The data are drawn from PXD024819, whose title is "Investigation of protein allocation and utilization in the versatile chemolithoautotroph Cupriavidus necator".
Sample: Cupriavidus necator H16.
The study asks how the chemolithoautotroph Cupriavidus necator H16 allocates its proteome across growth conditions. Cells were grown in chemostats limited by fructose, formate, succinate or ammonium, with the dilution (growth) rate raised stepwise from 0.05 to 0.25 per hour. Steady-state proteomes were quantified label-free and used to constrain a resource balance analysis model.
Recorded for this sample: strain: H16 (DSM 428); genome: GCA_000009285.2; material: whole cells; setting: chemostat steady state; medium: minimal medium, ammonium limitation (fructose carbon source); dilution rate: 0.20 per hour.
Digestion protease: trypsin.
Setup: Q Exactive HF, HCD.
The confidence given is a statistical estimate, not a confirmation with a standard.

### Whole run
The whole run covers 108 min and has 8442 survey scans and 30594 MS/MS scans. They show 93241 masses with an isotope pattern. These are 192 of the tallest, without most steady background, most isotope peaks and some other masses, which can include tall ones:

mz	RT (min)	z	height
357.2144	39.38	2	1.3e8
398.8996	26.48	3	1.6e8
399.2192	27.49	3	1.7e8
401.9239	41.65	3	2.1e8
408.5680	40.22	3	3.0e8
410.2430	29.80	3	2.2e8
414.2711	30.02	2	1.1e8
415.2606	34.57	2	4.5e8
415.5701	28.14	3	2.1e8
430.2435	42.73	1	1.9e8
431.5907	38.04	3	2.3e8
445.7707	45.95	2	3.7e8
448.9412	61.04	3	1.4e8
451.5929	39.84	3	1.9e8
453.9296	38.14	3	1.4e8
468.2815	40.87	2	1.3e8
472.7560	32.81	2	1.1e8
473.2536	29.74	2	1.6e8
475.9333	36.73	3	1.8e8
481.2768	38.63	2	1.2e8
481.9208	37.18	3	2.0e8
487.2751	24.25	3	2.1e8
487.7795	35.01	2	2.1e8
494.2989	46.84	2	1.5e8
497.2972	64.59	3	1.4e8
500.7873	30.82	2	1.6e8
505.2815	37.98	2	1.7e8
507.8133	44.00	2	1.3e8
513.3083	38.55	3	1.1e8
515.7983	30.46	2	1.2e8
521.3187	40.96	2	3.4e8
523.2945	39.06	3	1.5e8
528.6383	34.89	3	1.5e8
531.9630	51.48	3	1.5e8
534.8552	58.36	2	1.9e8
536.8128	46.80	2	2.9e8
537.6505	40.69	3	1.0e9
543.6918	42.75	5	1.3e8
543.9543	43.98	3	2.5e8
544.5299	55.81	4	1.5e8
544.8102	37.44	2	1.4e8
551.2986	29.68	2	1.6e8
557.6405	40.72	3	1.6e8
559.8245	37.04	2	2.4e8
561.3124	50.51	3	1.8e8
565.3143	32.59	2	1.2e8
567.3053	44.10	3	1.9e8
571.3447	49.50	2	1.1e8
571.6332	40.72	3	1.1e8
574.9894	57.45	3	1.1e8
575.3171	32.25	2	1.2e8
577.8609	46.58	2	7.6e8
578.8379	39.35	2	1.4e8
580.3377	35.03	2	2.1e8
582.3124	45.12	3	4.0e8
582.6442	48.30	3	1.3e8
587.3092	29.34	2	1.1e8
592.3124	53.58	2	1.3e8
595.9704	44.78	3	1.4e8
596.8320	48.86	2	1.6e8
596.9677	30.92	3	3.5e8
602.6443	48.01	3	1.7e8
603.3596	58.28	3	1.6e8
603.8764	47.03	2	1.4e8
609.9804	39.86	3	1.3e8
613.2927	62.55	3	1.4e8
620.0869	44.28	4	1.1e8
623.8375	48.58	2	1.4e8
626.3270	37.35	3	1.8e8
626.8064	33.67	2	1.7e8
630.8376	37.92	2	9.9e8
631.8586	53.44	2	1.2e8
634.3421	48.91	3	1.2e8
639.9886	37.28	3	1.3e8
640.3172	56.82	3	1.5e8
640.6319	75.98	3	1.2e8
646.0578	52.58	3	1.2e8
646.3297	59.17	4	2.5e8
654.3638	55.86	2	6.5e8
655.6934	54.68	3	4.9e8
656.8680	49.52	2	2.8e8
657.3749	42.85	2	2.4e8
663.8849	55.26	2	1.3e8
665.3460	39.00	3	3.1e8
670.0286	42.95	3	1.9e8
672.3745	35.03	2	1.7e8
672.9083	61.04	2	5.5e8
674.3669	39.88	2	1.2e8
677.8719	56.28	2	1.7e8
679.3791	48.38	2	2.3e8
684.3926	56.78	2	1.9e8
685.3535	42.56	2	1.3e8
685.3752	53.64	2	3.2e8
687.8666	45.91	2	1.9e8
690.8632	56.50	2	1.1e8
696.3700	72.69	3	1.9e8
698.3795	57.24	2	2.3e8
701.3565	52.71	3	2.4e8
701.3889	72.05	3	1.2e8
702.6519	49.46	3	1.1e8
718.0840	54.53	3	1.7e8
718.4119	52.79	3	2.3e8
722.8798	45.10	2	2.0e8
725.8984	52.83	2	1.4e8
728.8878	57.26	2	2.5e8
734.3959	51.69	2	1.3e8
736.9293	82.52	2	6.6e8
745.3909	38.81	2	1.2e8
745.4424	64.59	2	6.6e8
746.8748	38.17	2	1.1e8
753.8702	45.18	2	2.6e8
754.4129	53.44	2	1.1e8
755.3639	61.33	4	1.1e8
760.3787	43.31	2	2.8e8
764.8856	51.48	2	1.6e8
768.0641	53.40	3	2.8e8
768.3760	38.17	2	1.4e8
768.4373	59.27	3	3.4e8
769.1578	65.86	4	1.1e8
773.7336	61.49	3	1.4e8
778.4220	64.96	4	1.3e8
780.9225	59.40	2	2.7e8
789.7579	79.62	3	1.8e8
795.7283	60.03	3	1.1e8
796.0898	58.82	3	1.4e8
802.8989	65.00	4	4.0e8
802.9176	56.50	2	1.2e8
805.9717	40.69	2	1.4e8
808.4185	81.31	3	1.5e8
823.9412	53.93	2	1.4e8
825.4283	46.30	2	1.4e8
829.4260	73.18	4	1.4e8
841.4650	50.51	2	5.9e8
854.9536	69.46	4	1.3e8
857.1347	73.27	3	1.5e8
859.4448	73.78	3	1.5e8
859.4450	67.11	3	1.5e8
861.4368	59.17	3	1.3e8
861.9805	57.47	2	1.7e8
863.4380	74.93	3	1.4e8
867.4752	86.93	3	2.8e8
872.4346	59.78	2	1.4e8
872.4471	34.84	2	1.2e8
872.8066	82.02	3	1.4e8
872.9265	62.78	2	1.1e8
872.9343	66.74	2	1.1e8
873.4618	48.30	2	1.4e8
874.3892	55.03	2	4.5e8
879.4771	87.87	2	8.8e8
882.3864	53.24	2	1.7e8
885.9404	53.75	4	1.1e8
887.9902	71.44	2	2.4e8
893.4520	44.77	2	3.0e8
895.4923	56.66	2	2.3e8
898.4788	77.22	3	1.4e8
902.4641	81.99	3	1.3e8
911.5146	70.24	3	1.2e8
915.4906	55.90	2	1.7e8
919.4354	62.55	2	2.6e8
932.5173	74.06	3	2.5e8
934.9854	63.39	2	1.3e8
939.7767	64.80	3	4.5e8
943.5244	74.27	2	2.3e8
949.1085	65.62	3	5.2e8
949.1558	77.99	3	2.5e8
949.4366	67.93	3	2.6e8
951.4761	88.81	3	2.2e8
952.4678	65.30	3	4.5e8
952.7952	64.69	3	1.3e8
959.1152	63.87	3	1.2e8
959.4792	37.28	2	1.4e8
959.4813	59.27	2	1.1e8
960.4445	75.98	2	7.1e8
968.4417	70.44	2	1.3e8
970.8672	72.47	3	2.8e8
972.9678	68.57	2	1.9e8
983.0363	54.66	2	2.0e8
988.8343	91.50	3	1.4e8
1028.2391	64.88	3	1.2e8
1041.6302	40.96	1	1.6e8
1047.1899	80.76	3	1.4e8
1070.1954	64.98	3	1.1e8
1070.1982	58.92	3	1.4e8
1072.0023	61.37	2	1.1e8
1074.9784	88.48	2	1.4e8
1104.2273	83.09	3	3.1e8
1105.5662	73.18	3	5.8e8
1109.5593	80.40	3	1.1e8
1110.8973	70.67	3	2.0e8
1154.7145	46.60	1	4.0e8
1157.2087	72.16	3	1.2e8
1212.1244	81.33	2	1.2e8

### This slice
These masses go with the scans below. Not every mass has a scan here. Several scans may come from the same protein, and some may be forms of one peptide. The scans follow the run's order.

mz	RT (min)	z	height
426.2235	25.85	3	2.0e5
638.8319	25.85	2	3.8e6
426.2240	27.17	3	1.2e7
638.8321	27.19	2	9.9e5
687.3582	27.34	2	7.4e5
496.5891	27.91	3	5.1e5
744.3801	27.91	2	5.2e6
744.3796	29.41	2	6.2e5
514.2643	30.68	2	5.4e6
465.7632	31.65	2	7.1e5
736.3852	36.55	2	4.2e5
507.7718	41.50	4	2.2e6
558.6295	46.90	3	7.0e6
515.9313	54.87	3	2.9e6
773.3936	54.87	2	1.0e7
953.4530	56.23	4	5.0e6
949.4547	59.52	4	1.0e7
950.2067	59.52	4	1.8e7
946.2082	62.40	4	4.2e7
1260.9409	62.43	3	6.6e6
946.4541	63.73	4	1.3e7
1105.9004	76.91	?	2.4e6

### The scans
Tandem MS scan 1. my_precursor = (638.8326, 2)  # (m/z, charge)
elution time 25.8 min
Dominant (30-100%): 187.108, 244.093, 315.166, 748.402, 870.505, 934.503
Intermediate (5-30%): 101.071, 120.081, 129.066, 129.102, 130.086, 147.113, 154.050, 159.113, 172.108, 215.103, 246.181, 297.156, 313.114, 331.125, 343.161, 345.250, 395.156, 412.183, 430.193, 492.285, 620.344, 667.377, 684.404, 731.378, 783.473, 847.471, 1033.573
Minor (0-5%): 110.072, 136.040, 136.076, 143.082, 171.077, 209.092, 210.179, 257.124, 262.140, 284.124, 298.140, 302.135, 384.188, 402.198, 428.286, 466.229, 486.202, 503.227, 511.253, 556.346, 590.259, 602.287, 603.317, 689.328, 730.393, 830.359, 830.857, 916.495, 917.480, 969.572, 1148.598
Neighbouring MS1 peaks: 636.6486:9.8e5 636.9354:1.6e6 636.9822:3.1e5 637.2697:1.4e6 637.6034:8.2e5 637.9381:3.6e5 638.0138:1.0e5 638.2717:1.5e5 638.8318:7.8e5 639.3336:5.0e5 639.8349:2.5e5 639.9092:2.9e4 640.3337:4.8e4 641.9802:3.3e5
Fragment assignments: 147.113 is y1, 246.181 is y2, 345.250 is y3, 492.285 is y4, 620.344 is y5, 748.402 is y6, 847.471 is y7, 934.503 is y8, 1033.573 is y9, 1148.598 is y10, 129.066 is b2, 244.093 is b3, 343.161 is b4, 430.193 is b5, 129.102 is y1-H2O, 130.086 is y1-NH3, 428.286 is y4-CH4SO, 556.346 is y5-CH4SO, 603.317 is y5-NH3, 684.404 is y6-CH4SO, 731.378 is y6-NH3, 783.473 is y7-CH4SO, 870.505 is y8-CH4SO, 916.495 is y8-H2O, 917.480 is y8-NH3, 969.572 is y9-CH4SO, 412.183 is b5-H2O, 511.253 is b6-H2O, 101.071 is a2, 315.166 is a4, 402.198 is a5, 159.113 is int VS-CO, 187.108 is int VS, 215.103 is int DV, 257.124 is int QQ, 284.124 is int DVS-H2O, 302.135 is int DVS, 503.227 is int VQQM[Oxidation]
Top candidate: GADVSVQQM[Oxidation]VVK [0.99]
From: sn-glycerol-3-phosphate-binding periplasmic protein UgpB (ugpB, Q0K995)

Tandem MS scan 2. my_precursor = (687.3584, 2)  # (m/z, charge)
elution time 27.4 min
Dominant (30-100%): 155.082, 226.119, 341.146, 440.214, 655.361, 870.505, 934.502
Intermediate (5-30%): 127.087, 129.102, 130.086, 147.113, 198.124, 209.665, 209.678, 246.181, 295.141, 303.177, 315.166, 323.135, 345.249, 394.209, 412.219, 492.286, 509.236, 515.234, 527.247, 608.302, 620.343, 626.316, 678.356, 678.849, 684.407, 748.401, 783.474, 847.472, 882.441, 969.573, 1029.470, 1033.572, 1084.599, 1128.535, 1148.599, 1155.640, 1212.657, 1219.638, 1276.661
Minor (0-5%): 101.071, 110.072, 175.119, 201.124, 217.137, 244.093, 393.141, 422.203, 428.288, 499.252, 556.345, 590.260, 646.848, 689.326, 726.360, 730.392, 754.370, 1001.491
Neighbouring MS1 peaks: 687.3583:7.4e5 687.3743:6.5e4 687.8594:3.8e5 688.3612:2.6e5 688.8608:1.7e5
Against scan 1, this peptide measures about 97.05 Da heavier. Recurring here: that scan's y3, y4, y5, y6, y7, y8, y9 and y10. Shifted by that mass: scan 1's b2 to 226.119 (b3 here), b3 to 341.146 (b4 here), b4 to 440.214 (b5 here), b5 to 527.247 (b6 here).
Fragment assignments: 147.113 is y1, 246.181 is y2, 345.249 is y3, 492.286 is y4, 620.343 is y5, 748.401 is y6, 847.472 is y7, 934.502 is y8, 1033.572 is y9, 1148.599 is y10, 1219.638 is y11, 1276.661 is y12, 155.082 is b2, 226.119 is b3, 341.146 is b4, 440.214 is b5, 527.247 is b6, 626.316 is b7, 754.370 is b8, 1029.470 is b10, 1128.535 is b11, 129.102 is y1-H2O, 130.086 is y1-NH3, 428.288 is y4-CH4SO, 556.345 is y5-CH4SO, 684.407 is y6-CH4SO, 783.474 is y7-CH4SO, 870.505 is y8-CH4SO, 969.573 is y9-CH4SO, 1084.599 is y10-CH4SO, 1155.640 is y11-CH4SO, 1212.657 is y12-CH4SO, 323.135 is b4-H2O, 422.203 is b5-H2O, 509.236 is b6-H2O, 608.302 is b7-H2O, 127.087 is a2, 198.124 is a3, 412.219 is a5, 499.252 is a6, 655.361 is prec-CH4SO++, 678.356 is prec-H2O++, 678.849 is prec-NH3++, 244.093 is int GAD, 315.166 is int SVQ, 101.071 is immonium Q
Top candidate: PGADVSVQQM[Oxidation]VVK [0.99]
From: sn-glycerol-3-phosphate-binding periplasmic protein UgpB (ugpB, Q0K995)

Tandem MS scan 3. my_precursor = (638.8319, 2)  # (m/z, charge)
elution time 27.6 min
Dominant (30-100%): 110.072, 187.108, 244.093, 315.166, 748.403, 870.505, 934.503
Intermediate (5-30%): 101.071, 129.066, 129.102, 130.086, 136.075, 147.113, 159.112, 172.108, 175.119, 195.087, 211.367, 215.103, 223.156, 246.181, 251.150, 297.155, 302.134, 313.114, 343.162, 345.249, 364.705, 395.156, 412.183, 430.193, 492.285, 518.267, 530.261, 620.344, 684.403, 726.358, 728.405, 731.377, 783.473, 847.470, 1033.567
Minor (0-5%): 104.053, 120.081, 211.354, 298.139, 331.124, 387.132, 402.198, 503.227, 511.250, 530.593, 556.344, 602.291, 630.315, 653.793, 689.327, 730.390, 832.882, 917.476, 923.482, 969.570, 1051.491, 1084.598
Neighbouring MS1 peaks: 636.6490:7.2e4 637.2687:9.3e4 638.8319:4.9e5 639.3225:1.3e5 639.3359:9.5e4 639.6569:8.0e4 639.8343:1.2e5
The same precursor as scan 1, but 2 min later. Shared peaks include that scan's y2, y3, y4, y5, y6, y7, y8 and y9.
Fragment assignments: 147.113 is y1, 246.181 is y2, 345.249 is y3, 492.285 is y4, 620.344 is y5, 748.403 is y6, 847.470 is y7, 934.503 is y8, 1033.567 is y9, 129.066 is b2, 244.093 is b3, 343.162 is b4, 430.193 is b5, 129.102 is y1-H2O, 130.086 is y1-NH3, 556.344 is y5-CH4SO, 684.403 is y6-CH4SO, 731.377 is y6-NH3, 783.473 is y7-CH4SO, 870.505 is y8-CH4SO, 917.476 is y8-NH3, 969.570 is y9-CH4SO, 1084.598 is y10-CH4SO, 412.183 is b5-H2O, 511.250 is b6-H2O, 101.071 is a2, 315.166 is a4, 402.198 is a5, 630.315 is prec-NH3++, 159.112 is int VS-CO, 187.108 is int VS, 215.103 is int DV, 302.134 is int DVS, 503.227 is int VQQM[Oxidation], 104.053 is immonium M
Top candidate: GADVSVQQM[Oxidation]VVK [0.99]
From: sn-glycerol-3-phosphate-binding periplasmic protein UgpB (ugpB, Q0K995)

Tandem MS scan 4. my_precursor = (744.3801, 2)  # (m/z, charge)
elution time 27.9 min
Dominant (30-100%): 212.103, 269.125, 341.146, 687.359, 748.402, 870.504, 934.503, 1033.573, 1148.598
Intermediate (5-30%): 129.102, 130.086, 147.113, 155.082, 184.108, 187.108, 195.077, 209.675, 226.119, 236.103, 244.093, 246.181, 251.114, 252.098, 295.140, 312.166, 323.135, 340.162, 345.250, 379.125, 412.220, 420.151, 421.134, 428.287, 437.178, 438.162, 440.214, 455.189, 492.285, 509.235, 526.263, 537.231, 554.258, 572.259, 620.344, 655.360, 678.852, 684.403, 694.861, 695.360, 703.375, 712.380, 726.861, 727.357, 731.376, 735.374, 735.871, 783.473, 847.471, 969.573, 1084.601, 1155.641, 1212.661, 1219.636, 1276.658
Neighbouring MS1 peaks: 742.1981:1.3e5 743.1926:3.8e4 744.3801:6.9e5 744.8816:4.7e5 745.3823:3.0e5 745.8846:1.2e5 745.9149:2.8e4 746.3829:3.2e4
Against scan 2, this peptide measures about 114.04 Da heavier. Shared peaks include scan 2's y5, y6, y7, y8, y9, y10, y11 and y12. Moved by the same mass: scan 2's b2 to 269.125 (b3 here), b3 to 340.162 (b4 here), b4 to 455.189 (b5 here), b5 to 554.258 (b6 here).
Fragment assignments: 147.113 is y1, 246.181 is y2, 345.250 is y3, 492.285 is y4, 620.344 is y5, 748.402 is y6, 847.471 is y7, 934.503 is y8, 1033.573 is y9, 1148.598 is y10, 1219.636 is y11, 1276.658 is y12, 687.359 is y13++, 212.103 is b2, 269.125 is b3, 340.162 is b4, 455.189 is b5, 554.258 is b6, 129.102 is y1-H2O, 130.086 is y1-NH3, 428.287 is y4-CH4SO, 684.403 is y6-CH4SO, 731.376 is y6-NH3, 783.473 is y7-CH4SO, 870.504 is y8-CH4SO, 969.573 is y9-CH4SO, 1084.601 is y10-CH4SO, 1155.641 is y11-CH4SO, 1212.661 is y12-CH4SO, 655.360 is y13-CH4SO++, 678.852 is y13-NH3++, 195.077 is b2-NH3, 251.114 is b3-H2O, 252.098 is b3-NH3, 323.135 is b4-NH3, 437.178 is b5-H2O, 438.162 is b5-NH3, 537.231 is b6-NH3, 184.108 is a2, 312.166 is a4, 526.263 is a6, 712.380 is prec-CH4SO++, 735.374 is prec-H2O++, 735.871 is prec-NH3++, 155.082 is int PG, 187.108 is int VS, 226.119 is int PGA, 244.093 is int GAD, 341.146 is int PGAD, 440.214 is int PGADV
Top candidate: NPGADVSVQQM[Oxidation]VVK [0.99]
From: sn-glycerol-3-phosphate-binding periplasmic protein UgpB (ugpB, Q0K995)

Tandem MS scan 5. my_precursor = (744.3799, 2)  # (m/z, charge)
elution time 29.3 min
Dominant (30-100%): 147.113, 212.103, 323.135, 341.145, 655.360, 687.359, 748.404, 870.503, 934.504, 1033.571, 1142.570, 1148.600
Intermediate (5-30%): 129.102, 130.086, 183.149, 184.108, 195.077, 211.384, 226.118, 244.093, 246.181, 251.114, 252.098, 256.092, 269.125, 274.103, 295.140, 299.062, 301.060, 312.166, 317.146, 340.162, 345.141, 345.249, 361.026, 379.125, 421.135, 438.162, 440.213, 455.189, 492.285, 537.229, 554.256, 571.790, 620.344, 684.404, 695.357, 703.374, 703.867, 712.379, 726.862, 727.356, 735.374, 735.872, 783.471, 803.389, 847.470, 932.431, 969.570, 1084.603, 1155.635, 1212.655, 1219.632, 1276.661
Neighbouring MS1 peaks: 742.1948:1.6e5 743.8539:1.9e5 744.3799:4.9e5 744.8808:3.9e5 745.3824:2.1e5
Same precursor as scan 4. Shared peaks include that scan's y6, y7, y8, y9, y10, y11, y12 and y13++.
Fragment assignments: 147.113 is y1, 246.181 is y2, 345.249 is y3, 492.285 is y4, 620.344 is y5, 748.404 is y6, 847.470 is y7, 934.504 is y8, 1033.571 is y9, 1148.600 is y10, 1219.632 is y11, 1276.661 is y12, 687.359 is y13++, 212.103 is b2, 269.125 is b3, 340.162 is b4, 455.189 is b5, 554.256 is b6, 129.102 is y1-H2O, 130.086 is y1-NH3, 684.404 is y6-CH4SO, 783.471 is y7-CH4SO, 870.503 is y8-CH4SO, 969.570 is y9-CH4SO, 1084.603 is y10-CH4SO, 1155.635 is y11-CH4SO, 1212.655 is y12-CH4SO, 655.360 is y13-CH4SO++, 195.077 is b2-NH3, 251.114 is b3-H2O, 252.098 is b3-NH3, 323.135 is b4-NH3, 438.162 is b5-NH3, 537.229 is b6-NH3, 184.108 is a2, 312.166 is a4, 712.379 is prec-CH4SO++, 735.374 is prec-H2O++, 735.872 is prec-NH3++, 226.118 is int PGA, 244.093 is int GAD, 341.145 is int PGAD, 440.213 is int PGADV
Top candidate: NPGADVSVQQM[Oxidation]VVK [0.99]
From: sn-glycerol-3-phosphate-binding periplasmic protein UgpB (ugpB, Q0K995)

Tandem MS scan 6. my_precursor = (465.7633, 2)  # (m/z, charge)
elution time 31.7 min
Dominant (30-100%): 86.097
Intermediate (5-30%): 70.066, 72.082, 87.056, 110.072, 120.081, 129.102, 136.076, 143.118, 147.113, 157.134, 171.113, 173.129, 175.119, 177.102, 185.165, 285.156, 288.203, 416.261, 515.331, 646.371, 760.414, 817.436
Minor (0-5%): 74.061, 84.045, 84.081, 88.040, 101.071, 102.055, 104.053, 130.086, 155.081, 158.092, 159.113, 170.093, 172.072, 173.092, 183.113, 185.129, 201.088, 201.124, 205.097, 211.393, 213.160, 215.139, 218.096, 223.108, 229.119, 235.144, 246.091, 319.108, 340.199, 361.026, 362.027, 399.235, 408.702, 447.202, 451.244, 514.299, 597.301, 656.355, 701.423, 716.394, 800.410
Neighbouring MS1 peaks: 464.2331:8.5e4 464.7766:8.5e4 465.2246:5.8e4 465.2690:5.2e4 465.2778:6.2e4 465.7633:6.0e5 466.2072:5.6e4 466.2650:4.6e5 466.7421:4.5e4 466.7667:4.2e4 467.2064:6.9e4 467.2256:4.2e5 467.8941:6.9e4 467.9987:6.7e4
Fragment assignments: 175.119 is y1, 288.203 is y2, 416.261 is y3, 515.331 is y4, 646.371 is y5, 760.414 is y6, 817.436 is y7, 171.113 is b2, 285.156 is b3, 158.092 is y1-NH3, 399.235 is y3-NH3, 800.410 is y7-NH3, 143.118 is a2, 172.072 is int GN, 218.096 is int NM-CO, 246.091 is int NM, 72.082 is immonium V, 84.045 is immonium Q-NH3, 86.097 is immonium L/I, 87.056 is immonium N, 101.071 is immonium Q, 104.053 is immonium M
Top candidate: LGNMVQIR [0.99]
From: sn-glycerol-3-phosphate-binding periplasmic protein UgpB (ugpB, Q0K995)

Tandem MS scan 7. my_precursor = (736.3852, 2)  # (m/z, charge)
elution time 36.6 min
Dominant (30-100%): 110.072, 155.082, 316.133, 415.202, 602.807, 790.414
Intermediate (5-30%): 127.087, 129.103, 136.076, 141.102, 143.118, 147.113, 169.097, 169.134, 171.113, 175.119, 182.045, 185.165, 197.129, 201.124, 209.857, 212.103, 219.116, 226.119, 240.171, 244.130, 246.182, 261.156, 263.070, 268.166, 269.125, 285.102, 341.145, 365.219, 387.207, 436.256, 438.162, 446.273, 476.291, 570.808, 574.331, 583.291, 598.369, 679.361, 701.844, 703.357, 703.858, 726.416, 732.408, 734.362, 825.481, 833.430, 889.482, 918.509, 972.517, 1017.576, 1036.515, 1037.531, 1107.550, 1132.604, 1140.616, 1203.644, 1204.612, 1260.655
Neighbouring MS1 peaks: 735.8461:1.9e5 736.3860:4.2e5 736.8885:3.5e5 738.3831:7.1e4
Compared with scan 5, this peptide measures about 15.99 Da lighter. Recurring here: scan 5's b2, b3, y1 and y2. Moved by the same mass: that scan's y4 to 476.291, y6 to 732.408, y8 to 918.509, y9 to 1017.576, y10 to 1132.604.
Fragment assignments: 147.113 is y1, 246.182 is y2, 476.291 is y4, 732.408 is y6, 918.509 is y8, 1017.576 is y9, 1132.604 is y10, 1203.644 is y11, 1260.655 is y12, 679.361 is y13++, 212.103 is b2, 269.125 is b3, 129.103 is y1-H2O, 438.162 is b5-NH3
Top candidate: NPGADVSVQQMVVK [0.90]
From: sn-glycerol-3-phosphate-binding periplasmic protein UgpB (ugpB, Q0K995)

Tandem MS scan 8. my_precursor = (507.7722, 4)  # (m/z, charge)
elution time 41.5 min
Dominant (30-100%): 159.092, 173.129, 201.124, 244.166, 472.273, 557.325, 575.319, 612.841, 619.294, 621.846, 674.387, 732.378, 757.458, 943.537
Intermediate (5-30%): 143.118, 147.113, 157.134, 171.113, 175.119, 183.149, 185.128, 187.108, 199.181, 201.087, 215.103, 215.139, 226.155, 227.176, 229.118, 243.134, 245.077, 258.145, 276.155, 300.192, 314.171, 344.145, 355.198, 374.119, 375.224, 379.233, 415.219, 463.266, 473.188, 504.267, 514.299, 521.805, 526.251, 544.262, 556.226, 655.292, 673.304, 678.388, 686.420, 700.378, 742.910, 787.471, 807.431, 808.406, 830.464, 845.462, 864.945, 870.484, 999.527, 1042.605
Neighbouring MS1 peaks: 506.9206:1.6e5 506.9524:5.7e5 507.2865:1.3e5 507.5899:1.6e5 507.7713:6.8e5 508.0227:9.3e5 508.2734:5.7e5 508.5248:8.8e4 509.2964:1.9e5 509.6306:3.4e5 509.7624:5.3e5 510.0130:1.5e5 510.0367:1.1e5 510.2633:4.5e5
Fragment assignments: 147.113 is y1, 244.166 is y2, 187.108 is y3++, 686.420 is y6, 757.458 is y7, 379.233 is y7++, 943.537 is y8, 472.273 is y8++, 1042.605 is y9, 521.805 is y9++, 557.325 is y10++, 621.846 is y11++, 678.388 is y12++, 742.910 is y13++, 807.431 is y14++, 864.945 is y15++, 201.124 is b2, 300.192 is b3, 415.219 is b4, 544.262 is b5, 673.304 is b6, 226.155 is y2-H2O, 355.198 is y3-H2O, 463.266 is y8-H2O++, 612.841 is y11-H2O++, 526.251 is b5-H2O, 655.292 is b6-H2O, 173.129 is a2, 143.118 is int AV-CO, 171.113 is int AV, 201.087 is int EA, 215.103 is int VD, 215.139 is int EL-CO, 243.134 is int EL, 245.077 is int DE, 258.145 is int KE, 314.171 is int VVD, 344.145 is int VDE, 374.119 is int DEE, 473.188 is int VDEE, 159.092 is immonium W
Top candidate: TVVDEELEAVWAGKKEPK [0.99]
From: sn-glycerol-3-phosphate-binding periplasmic protein UgpB (ugpB, Q0K995)

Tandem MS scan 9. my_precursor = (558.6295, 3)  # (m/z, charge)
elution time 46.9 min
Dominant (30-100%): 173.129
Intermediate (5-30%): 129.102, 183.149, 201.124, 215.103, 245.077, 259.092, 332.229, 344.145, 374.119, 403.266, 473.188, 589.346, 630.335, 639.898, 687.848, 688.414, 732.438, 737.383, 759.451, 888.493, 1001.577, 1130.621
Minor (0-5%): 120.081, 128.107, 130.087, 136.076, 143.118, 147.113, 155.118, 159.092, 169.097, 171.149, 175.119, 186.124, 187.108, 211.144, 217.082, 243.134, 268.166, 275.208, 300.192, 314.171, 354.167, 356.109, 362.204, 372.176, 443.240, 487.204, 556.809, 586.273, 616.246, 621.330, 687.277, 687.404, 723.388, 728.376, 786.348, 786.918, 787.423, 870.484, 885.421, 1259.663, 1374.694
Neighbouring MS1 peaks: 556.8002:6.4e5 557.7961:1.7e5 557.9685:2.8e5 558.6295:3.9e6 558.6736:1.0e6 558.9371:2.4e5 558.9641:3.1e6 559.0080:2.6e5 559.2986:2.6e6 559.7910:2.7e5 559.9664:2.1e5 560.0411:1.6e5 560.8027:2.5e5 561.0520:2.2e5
Compared with scan 8, this peptide measures about 354.19 Da lighter. Shared peaks include that scan's b2, b3 and y1. Moved by the same mass, divided by the ion's charge: that scan's y6 to 332.229 (y3 here), y7 to 403.266 (y4 here), y8 to 589.346 (y5 here), y9 to 688.414 (y6 here), y14++ to 630.335 (y11++ here).
Fragment assignments: 147.113 is y1, 275.208 is y2, 332.229 is y3, 403.266 is y4, 589.346 is y5, 688.414 is y6, 759.451 is y7, 888.493 is y8, 1001.577 is y9, 1130.621 is y10, 1259.663 is y11, 630.335 is y11++, 1374.694 is y12, 687.848 is y12++, 737.383 is y13++, 786.918 is y14++, 201.124 is b2, 300.192 is b3, 129.102 is y1-H2O, 130.087 is y1-NH3, 870.484 is y8-H2O, 556.809 is y10-H2O++, 621.330 is y11-H2O++, 728.376 is y13-H2O++, 173.129 is a2, 186.124 is int GK, 187.108 is int VD-CO, 215.103 is int VD, 217.082 is int DE-CO, 243.134 is int EL, 245.077 is int DE, 259.092 is int EE, 314.171 is int VVD, 344.145 is int VDE, 354.167 is int EEL-H2O, 356.109 is int DEE-H2O, 372.176 is int EEL, 374.119 is int DEE, 443.240 is int WAGK, 473.188 is int VDEE, 487.204 is int DEEL, 159.092 is immonium W
Top candidate: TVVDEELEAVWAGKK [0.99]
From: sn-glycerol-3-phosphate-binding periplasmic protein UgpB (ugpB, Q0K995)

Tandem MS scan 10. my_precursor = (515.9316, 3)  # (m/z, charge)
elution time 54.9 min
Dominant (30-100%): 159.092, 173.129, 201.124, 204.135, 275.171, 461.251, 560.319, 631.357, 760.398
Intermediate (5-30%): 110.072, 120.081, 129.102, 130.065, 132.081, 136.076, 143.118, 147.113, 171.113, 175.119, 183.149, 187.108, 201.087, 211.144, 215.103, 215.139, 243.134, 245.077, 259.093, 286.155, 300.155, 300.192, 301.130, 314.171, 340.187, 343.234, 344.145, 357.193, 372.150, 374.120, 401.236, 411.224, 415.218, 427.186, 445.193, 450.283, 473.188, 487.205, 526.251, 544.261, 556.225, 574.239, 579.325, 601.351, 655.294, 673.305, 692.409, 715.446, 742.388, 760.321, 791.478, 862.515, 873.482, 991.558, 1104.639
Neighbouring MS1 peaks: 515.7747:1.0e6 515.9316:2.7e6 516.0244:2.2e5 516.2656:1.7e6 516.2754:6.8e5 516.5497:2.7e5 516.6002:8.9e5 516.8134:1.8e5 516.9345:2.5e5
Against scan 9, this peptide measures about 128.09 Da lighter. The peaks in common include scan 9's b2, b3 and y1. Moved by the same mass: scan 9's y3 to 204.135 (y2 here), y4 to 275.171 (y3 here), y5 to 461.251 (y4 here), y6 to 560.319 (y5 here), y7 to 631.357 (y6 here).
Fragment assignments: 147.113 is y1, 204.135 is y2, 275.171 is y3, 461.251 is y4, 560.319 is y5, 631.357 is y6, 760.398 is y7, 873.482 is y8, 201.124 is b2, 300.192 is b3, 415.218 is b4, 544.261 is b5, 673.305 is b6, 129.102 is y1-H2O, 187.108 is y2-NH3, 742.388 is y7-H2O, 526.251 is b5-H2O, 655.294 is b6-H2O, 173.129 is a2, 143.118 is int AV-CO, 171.113 is int AV, 201.087 is int EA, 215.103 is int VD, 215.139 is int EL-CO, 243.134 is int EL, 245.077 is int DE, 259.093 is int EE, 286.155 is int VW, 300.155 is int EAV, 314.171 is int VVD, 344.145 is int VDE, 357.193 is int AVW, 374.120 is int DEE, 473.188 is int VDEE, 487.205 is int DEEL, 159.092 is immonium W
Top candidate: TVVDEELEAVWAGK [0.99]
From: sn-glycerol-3-phosphate-binding periplasmic protein UgpB (ugpB, Q0K995)

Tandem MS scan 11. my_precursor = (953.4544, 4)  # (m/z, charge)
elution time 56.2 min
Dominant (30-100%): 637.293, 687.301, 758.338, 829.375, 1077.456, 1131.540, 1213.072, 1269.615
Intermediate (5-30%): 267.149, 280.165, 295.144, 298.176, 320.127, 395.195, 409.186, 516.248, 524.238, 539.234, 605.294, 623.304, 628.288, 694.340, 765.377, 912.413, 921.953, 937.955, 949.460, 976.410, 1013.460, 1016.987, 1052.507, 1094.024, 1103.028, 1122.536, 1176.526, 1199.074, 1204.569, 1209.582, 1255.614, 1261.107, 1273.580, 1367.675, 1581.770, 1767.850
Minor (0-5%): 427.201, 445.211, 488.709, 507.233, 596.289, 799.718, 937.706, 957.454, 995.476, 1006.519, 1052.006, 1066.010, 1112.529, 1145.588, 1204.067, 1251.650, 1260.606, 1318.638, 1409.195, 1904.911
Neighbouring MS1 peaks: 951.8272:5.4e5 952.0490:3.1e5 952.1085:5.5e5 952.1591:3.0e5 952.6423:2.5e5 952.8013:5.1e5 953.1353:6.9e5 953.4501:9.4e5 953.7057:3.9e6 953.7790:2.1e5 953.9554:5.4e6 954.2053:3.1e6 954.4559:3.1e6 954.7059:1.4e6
Fragment assignments: 395.195 is y3, 524.238 is y4, 687.301 is y5, 758.338 is y6, 829.375 is y7, 976.410 is y8, 488.709 is y8++, 1077.456 is y9, 539.234 is y9++, 1176.526 is y10, 1273.580 is y11, 637.293 is y11++, 295.144 is b2, 409.186 is b3, 1251.650 is b10, 1581.770 is b13, 1767.850 is b14, 1904.911 is b15, 1016.987 is b16++, 1052.507 is b17++, 1103.028 is b18++, 1131.540 is b19++, 1213.072 is b20++, 1269.615 is b21++, 1367.675 is b23++, 623.304 is y5-CH4SO, 694.340 is y6-CH4SO, 765.377 is y7-CH4SO, 912.413 is y8-CH4SO, 1013.460 is y9-CH4SO, 507.233 is y9-CH4SO++, 1112.529 is y10-CH4SO, 1209.582 is y11-CH4SO, 605.294 is y11-CH4SO++, 628.288 is y11-H2O++, 1094.024 is b18-H2O++, 1122.536 is b19-H2O++, 1204.067 is b20-H2O++, 1204.569 is b20-NH3++, 1260.606 is b21-H2O++, 1261.107 is b21-NH3++, 1409.195 is b24-H2O++, 267.149 is a2, 280.165 is int PVT-H2O, 298.176 is int PVT, 320.127 is int TM[Oxidation]A, 445.211 is int PVTM[Oxidation], 516.248 is int PVTM[Oxidation]A
Top candidate: FFNFLSRPEIQSDWHQATGYLPVTM[Oxidation]AAYEM[Oxidation]TK [0.99]
From: sn-glycerol-3-phosphate-binding periplasmic protein UgpB (ugpB, Q0K995)

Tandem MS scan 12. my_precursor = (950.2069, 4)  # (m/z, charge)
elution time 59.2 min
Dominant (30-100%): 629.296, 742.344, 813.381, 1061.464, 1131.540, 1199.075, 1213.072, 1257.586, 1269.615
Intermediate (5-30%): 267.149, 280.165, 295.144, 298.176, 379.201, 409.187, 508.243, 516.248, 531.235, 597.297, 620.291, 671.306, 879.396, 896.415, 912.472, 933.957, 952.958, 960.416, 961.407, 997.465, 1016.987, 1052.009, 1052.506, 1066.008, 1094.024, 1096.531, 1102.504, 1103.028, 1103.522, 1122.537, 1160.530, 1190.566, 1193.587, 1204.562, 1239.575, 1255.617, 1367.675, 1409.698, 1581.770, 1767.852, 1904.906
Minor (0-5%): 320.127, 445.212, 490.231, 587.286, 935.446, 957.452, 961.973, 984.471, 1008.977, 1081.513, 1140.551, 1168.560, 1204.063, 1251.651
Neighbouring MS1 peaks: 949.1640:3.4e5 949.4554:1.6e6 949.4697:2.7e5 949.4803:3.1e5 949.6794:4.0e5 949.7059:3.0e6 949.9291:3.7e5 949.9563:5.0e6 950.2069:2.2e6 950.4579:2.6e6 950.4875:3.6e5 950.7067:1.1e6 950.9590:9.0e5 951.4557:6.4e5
Fragment assignments: 379.201 is y3, 508.243 is y4, 671.306 is y5, 742.344 is y6, 813.381 is y7, 960.416 is y8, 1061.464 is y9, 531.235 is y9++, 1160.530 is y10, 1257.586 is y11, 629.296 is y11++, 295.144 is b2, 409.187 is b3, 912.472 is b7, 1251.651 is b10, 1581.770 is b13, 1767.852 is b14, 1904.906 is b15, 952.958 is b15++, 1016.987 is b16++, 1052.506 is b17++, 1103.028 is b18++, 1131.540 is b19++, 1213.072 is b20++, 1269.615 is b21++, 1367.675 is b23++, 1096.531 is b28+++, 490.231 is y4-H2O, 896.415 is y8-CH4SO, 997.465 is y9-CH4SO, 1193.587 is y11-CH4SO, 1239.575 is y11-H2O, 597.297 is y11-CH4SO++, 620.291 is y11-H2O++, 1094.024 is b18-H2O++, 1122.537 is b19-H2O++, 1204.063 is b20-H2O++, 1204.562 is b20-NH3++, 267.149 is a2, 280.165 is int PVT-H2O, 298.176 is int PVT, 320.127 is int TM[Oxidation]A, 445.212 is int PVTM[Oxidation], 516.248 is int PVTM[Oxidation]A, 587.286 is int PVTM[Oxidation]AA, 1103.522 is b18++ isotope
Top candidate: FFNFLSRPEIQSDWHQATGYLPVTM[Oxidation]AAYEMTK at M+3 [0.99]
From: sn-glycerol-3-phosphate-binding periplasmic protein UgpB (ugpB, Q0K995)

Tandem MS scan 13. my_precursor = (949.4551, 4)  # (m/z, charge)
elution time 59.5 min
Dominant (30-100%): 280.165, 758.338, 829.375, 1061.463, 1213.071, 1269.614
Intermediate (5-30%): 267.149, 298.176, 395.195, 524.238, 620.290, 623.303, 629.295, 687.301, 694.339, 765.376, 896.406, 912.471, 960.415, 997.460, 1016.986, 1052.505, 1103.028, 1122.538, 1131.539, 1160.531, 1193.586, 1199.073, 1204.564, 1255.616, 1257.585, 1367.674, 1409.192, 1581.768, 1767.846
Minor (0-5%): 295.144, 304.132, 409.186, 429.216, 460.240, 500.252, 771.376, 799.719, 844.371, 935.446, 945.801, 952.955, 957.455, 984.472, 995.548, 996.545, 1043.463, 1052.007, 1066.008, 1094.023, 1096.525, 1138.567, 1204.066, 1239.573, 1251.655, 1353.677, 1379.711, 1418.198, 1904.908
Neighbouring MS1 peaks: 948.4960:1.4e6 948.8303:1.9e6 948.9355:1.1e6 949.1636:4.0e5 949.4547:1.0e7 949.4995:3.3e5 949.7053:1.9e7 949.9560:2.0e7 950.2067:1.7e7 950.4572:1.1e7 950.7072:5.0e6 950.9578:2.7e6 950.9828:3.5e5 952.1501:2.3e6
Relative to scan 11, this peptide measures about 16.00 Da lighter. Shared peaks include that scan's b20++, b21++, b23++, y3, y4, y5, y6 and y7. Shifted by that mass, divided by the ion's charge: scan 11's y8 to 960.415, y9 to 1061.463, y10 to 1160.531, y11 to 1257.585, y11++ to 629.295.
Fragment assignments: 395.195 is y3, 524.238 is y4, 687.301 is y5, 758.338 is y6, 829.375 is y7, 960.415 is y8, 1061.463 is y9, 1160.531 is y10, 1257.585 is y11, 629.295 is y11++, 295.144 is b2, 409.186 is b3, 912.471 is b7, 1138.567 is b9, 1251.655 is b10, 1379.711 is b11, 1581.768 is b13, 1767.846 is b14, 1904.908 is b15, 952.955 is b15++, 1016.986 is b16++, 1052.505 is b17++, 1103.028 is b18++, 1131.539 is b19++, 1213.071 is b20++, 1269.614 is b21++, 1367.674 is b23++, 1418.198 is b24++, 945.801 is b24+++, 460.240 is y4-CH4SO, 623.303 is y5-CH4SO, 694.339 is y6-CH4SO, 765.376 is y7-CH4SO, 997.460 is y9-CH4SO, 1193.586 is y11-CH4SO, 1239.573 is y11-H2O, 620.290 is y11-H2O++, 1094.023 is b18-H2O++, 1122.538 is b19-H2O++, 1204.066 is b20-H2O++, 1204.564 is b20-NH3++, 1409.192 is b24-H2O++, 267.149 is a2, 280.165 is int PVT-H2O, 298.176 is int PVT, 304.132 is int TMA, 429.216 is int PVTM, 500.252 is int PVTMA
Top candidate: FFNFLSRPEIQSDWHQATGYLPVTMAAYEM[Oxidation]TK [0.99]
From: sn-glycerol-3-phosphate-binding periplasmic protein UgpB (ugpB, Q0K995)

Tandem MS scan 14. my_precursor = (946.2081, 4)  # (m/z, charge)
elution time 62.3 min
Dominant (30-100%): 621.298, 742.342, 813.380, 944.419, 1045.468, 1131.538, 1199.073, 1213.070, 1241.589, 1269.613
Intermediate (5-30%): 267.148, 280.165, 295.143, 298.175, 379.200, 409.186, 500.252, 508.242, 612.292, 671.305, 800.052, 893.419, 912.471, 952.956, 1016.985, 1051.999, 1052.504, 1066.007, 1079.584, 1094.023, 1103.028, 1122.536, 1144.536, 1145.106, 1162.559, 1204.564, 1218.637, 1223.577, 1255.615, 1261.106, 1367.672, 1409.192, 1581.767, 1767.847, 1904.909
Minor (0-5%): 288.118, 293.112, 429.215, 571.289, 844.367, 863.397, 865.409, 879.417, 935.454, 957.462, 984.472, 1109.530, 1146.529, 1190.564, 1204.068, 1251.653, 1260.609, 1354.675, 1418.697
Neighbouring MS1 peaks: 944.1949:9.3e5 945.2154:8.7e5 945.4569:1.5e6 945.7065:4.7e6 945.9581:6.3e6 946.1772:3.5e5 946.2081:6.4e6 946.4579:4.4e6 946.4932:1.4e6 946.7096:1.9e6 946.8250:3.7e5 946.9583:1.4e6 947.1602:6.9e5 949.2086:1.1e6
Fragment assignments: 379.200 is y3, 508.242 is y4, 671.305 is y5, 742.342 is y6, 813.380 is y7, 944.419 is y8, 1045.468 is y9, 1144.536 is y10, 1241.589 is y11, 621.298 is y11++, 1354.675 is y12, 295.143 is b2, 409.186 is b3, 912.471 is b7, 1251.653 is b10, 1581.767 is b13, 1767.847 is b14, 1904.909 is b15, 952.956 is b15++, 1016.985 is b16++, 1052.504 is b17++, 1103.028 is b18++, 1131.538 is b19++, 1213.070 is b20++, 1269.613 is b21++, 1367.672 is b23++, 1223.577 is y11-H2O, 612.292 is y11-H2O++, 865.409 is y16-NH3++, 1094.023 is b18-H2O++, 1122.536 is b19-H2O++, 1204.068 is b20-H2O++, 1204.564 is b20-NH3++, 1260.609 is b21-H2O++, 1261.106 is b21-NH3++, 1409.192 is b24-H2O++, 267.148 is a2, 280.165 is int PVT-H2O, 293.112 is int YE, 298.175 is int PVT, 429.215 is int PVTM, 500.252 is int PVTMA, 571.289 is int PVTMAA
Top candidate: FFNFLSRPEIQSDWHQATGYLPVTMAAYEMTK at M+3 [0.99]
From: sn-glycerol-3-phosphate-binding periplasmic protein UgpB (ugpB, Q0K995)

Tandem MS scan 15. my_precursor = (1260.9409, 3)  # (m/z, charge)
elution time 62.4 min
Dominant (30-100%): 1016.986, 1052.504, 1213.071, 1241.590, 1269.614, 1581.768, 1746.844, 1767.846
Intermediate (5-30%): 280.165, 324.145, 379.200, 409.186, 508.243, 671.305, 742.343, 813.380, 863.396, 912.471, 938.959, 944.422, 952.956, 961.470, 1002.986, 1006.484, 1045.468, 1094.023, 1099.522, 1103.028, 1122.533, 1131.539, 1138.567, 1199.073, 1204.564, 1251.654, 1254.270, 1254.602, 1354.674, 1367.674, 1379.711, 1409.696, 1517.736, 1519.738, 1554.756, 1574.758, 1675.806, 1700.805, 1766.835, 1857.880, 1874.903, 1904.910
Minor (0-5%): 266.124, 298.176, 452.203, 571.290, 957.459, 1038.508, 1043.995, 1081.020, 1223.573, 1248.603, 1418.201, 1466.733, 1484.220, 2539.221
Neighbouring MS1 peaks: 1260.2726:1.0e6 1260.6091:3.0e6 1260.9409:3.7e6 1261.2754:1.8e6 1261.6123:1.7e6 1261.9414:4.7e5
Fragment assignments: 379.200 is y3, 508.243 is y4, 671.305 is y5, 742.343 is y6, 813.380 is y7, 944.422 is y8, 1045.468 is y9, 1241.590 is y11, 1354.674 is y12, 1517.736 is y13, 1574.758 is y14, 1675.806 is y15, 1746.844 is y16, 1874.903 is y17, 1006.484 is y18++, 1099.522 is y19++, 409.186 is b3, 912.471 is b7, 1138.567 is b9, 1251.654 is b10, 1379.711 is b11, 1466.733 is b12, 1581.768 is b13, 1767.846 is b14, 1904.910 is b15, 952.956 is b15++, 1016.986 is b16++, 1052.504 is b17++, 1103.028 is b18++, 1131.539 is b19++, 1213.071 is b20++, 1269.614 is b21++, 1367.674 is b23++, 1418.201 is b24++, 1554.756 is b27++, 1700.805 is b29++, 1223.573 is y11-H2O, 1857.880 is y17-NH3, 1043.995 is b17-NH3++, 1094.023 is b18-H2O++, 1122.533 is b19-H2O++, 1204.564 is b20-NH3++, 1254.270 is prec-H2O+++, 1254.602 is prec-NH3+++, 266.124 is int HQ, 280.165 is int PVT-H2O, 298.176 is int PVT, 324.145 is int WH, 452.203 is int WHQ, 571.290 is int PVTMAA
Top candidate: FFNFLSRPEIQSDWHQATGYLPVTMAAYEMTK at M+2 [0.99]
From: sn-glycerol-3-phosphate-binding periplasmic protein UgpB (ugpB, Q0K995)

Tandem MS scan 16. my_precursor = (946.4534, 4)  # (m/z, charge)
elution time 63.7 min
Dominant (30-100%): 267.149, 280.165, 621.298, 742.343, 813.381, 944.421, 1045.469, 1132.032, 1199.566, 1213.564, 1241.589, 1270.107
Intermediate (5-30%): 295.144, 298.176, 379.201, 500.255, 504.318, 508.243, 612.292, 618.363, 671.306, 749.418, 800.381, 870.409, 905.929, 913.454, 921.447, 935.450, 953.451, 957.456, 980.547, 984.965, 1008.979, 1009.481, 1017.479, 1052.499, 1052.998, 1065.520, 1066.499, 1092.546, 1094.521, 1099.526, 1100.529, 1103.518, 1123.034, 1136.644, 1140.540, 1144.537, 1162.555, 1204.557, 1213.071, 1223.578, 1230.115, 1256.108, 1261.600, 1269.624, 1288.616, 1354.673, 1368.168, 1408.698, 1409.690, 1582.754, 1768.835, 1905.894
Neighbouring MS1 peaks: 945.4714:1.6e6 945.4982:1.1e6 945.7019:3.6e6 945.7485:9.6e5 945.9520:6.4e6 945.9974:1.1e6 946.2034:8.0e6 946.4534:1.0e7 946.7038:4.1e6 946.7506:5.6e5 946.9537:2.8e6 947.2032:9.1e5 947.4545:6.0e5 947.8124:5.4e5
Fragment assignments: -
Top candidate: none found

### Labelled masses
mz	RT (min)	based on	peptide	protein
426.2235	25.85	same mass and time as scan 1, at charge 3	GADVSVQQM[Oxidation]VVK	ugpB
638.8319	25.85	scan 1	GADVSVQQM[Oxidation]VVK	ugpB
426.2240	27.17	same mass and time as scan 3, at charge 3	GADVSVQQM[Oxidation]VVK	ugpB
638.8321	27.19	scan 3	GADVSVQQM[Oxidation]VVK	ugpB
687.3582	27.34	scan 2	PGADVSVQQM[Oxidation]VVK	ugpB
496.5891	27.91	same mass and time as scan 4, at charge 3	NPGADVSVQQM[Oxidation]VVK	ugpB
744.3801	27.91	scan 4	NPGADVSVQQM[Oxidation]VVK	ugpB
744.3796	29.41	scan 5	NPGADVSVQQM[Oxidation]VVK	ugpB
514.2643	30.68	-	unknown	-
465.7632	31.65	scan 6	LGNMVQIR	ugpB
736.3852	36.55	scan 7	NPGADVSVQQMVVK	ugpB
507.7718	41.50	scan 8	TVVDEELEAVWAGKKEPK	ugpB
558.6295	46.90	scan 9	TVVDEELEAVWAGKK	ugpB
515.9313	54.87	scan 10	TVVDEELEAVWAGK	ugpB
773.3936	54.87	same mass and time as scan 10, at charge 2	TVVDEELEAVWAGK	ugpB
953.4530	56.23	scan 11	FFNFLSRPEIQSDWHQATGYLPVTM[Oxidation]AAYEM[Oxidation]TK	ugpB
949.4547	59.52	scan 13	FFNFLSRPEIQSDWHQATGYLPVTMAAYEM[Oxidation]TK	ugpB
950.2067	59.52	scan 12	FFNFLSRPEIQSDWHQATGYLPVTM[Oxidation]AAYEMTK at M+3	ugpB
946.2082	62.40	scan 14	FFNFLSRPEIQSDWHQATGYLPVTMAAYEMTK at M+3	ugpB
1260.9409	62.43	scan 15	FFNFLSRPEIQSDWHQATGYLPVTMAAYEMTK at M+2	ugpB
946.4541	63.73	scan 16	unknown	-
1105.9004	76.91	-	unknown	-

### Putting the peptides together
- Scans 1, 2, 3, 4, 5, 6, 7, 8, 9, 10, 11, 12, 13, 14 and 15: 8 peptides of sn-glycerol-3-phosphate-binding periplasmic protein UgpB (ugpB, Q0K995). These scans cover residues 328-359, 367-380 and 390-415 of its 438 residues.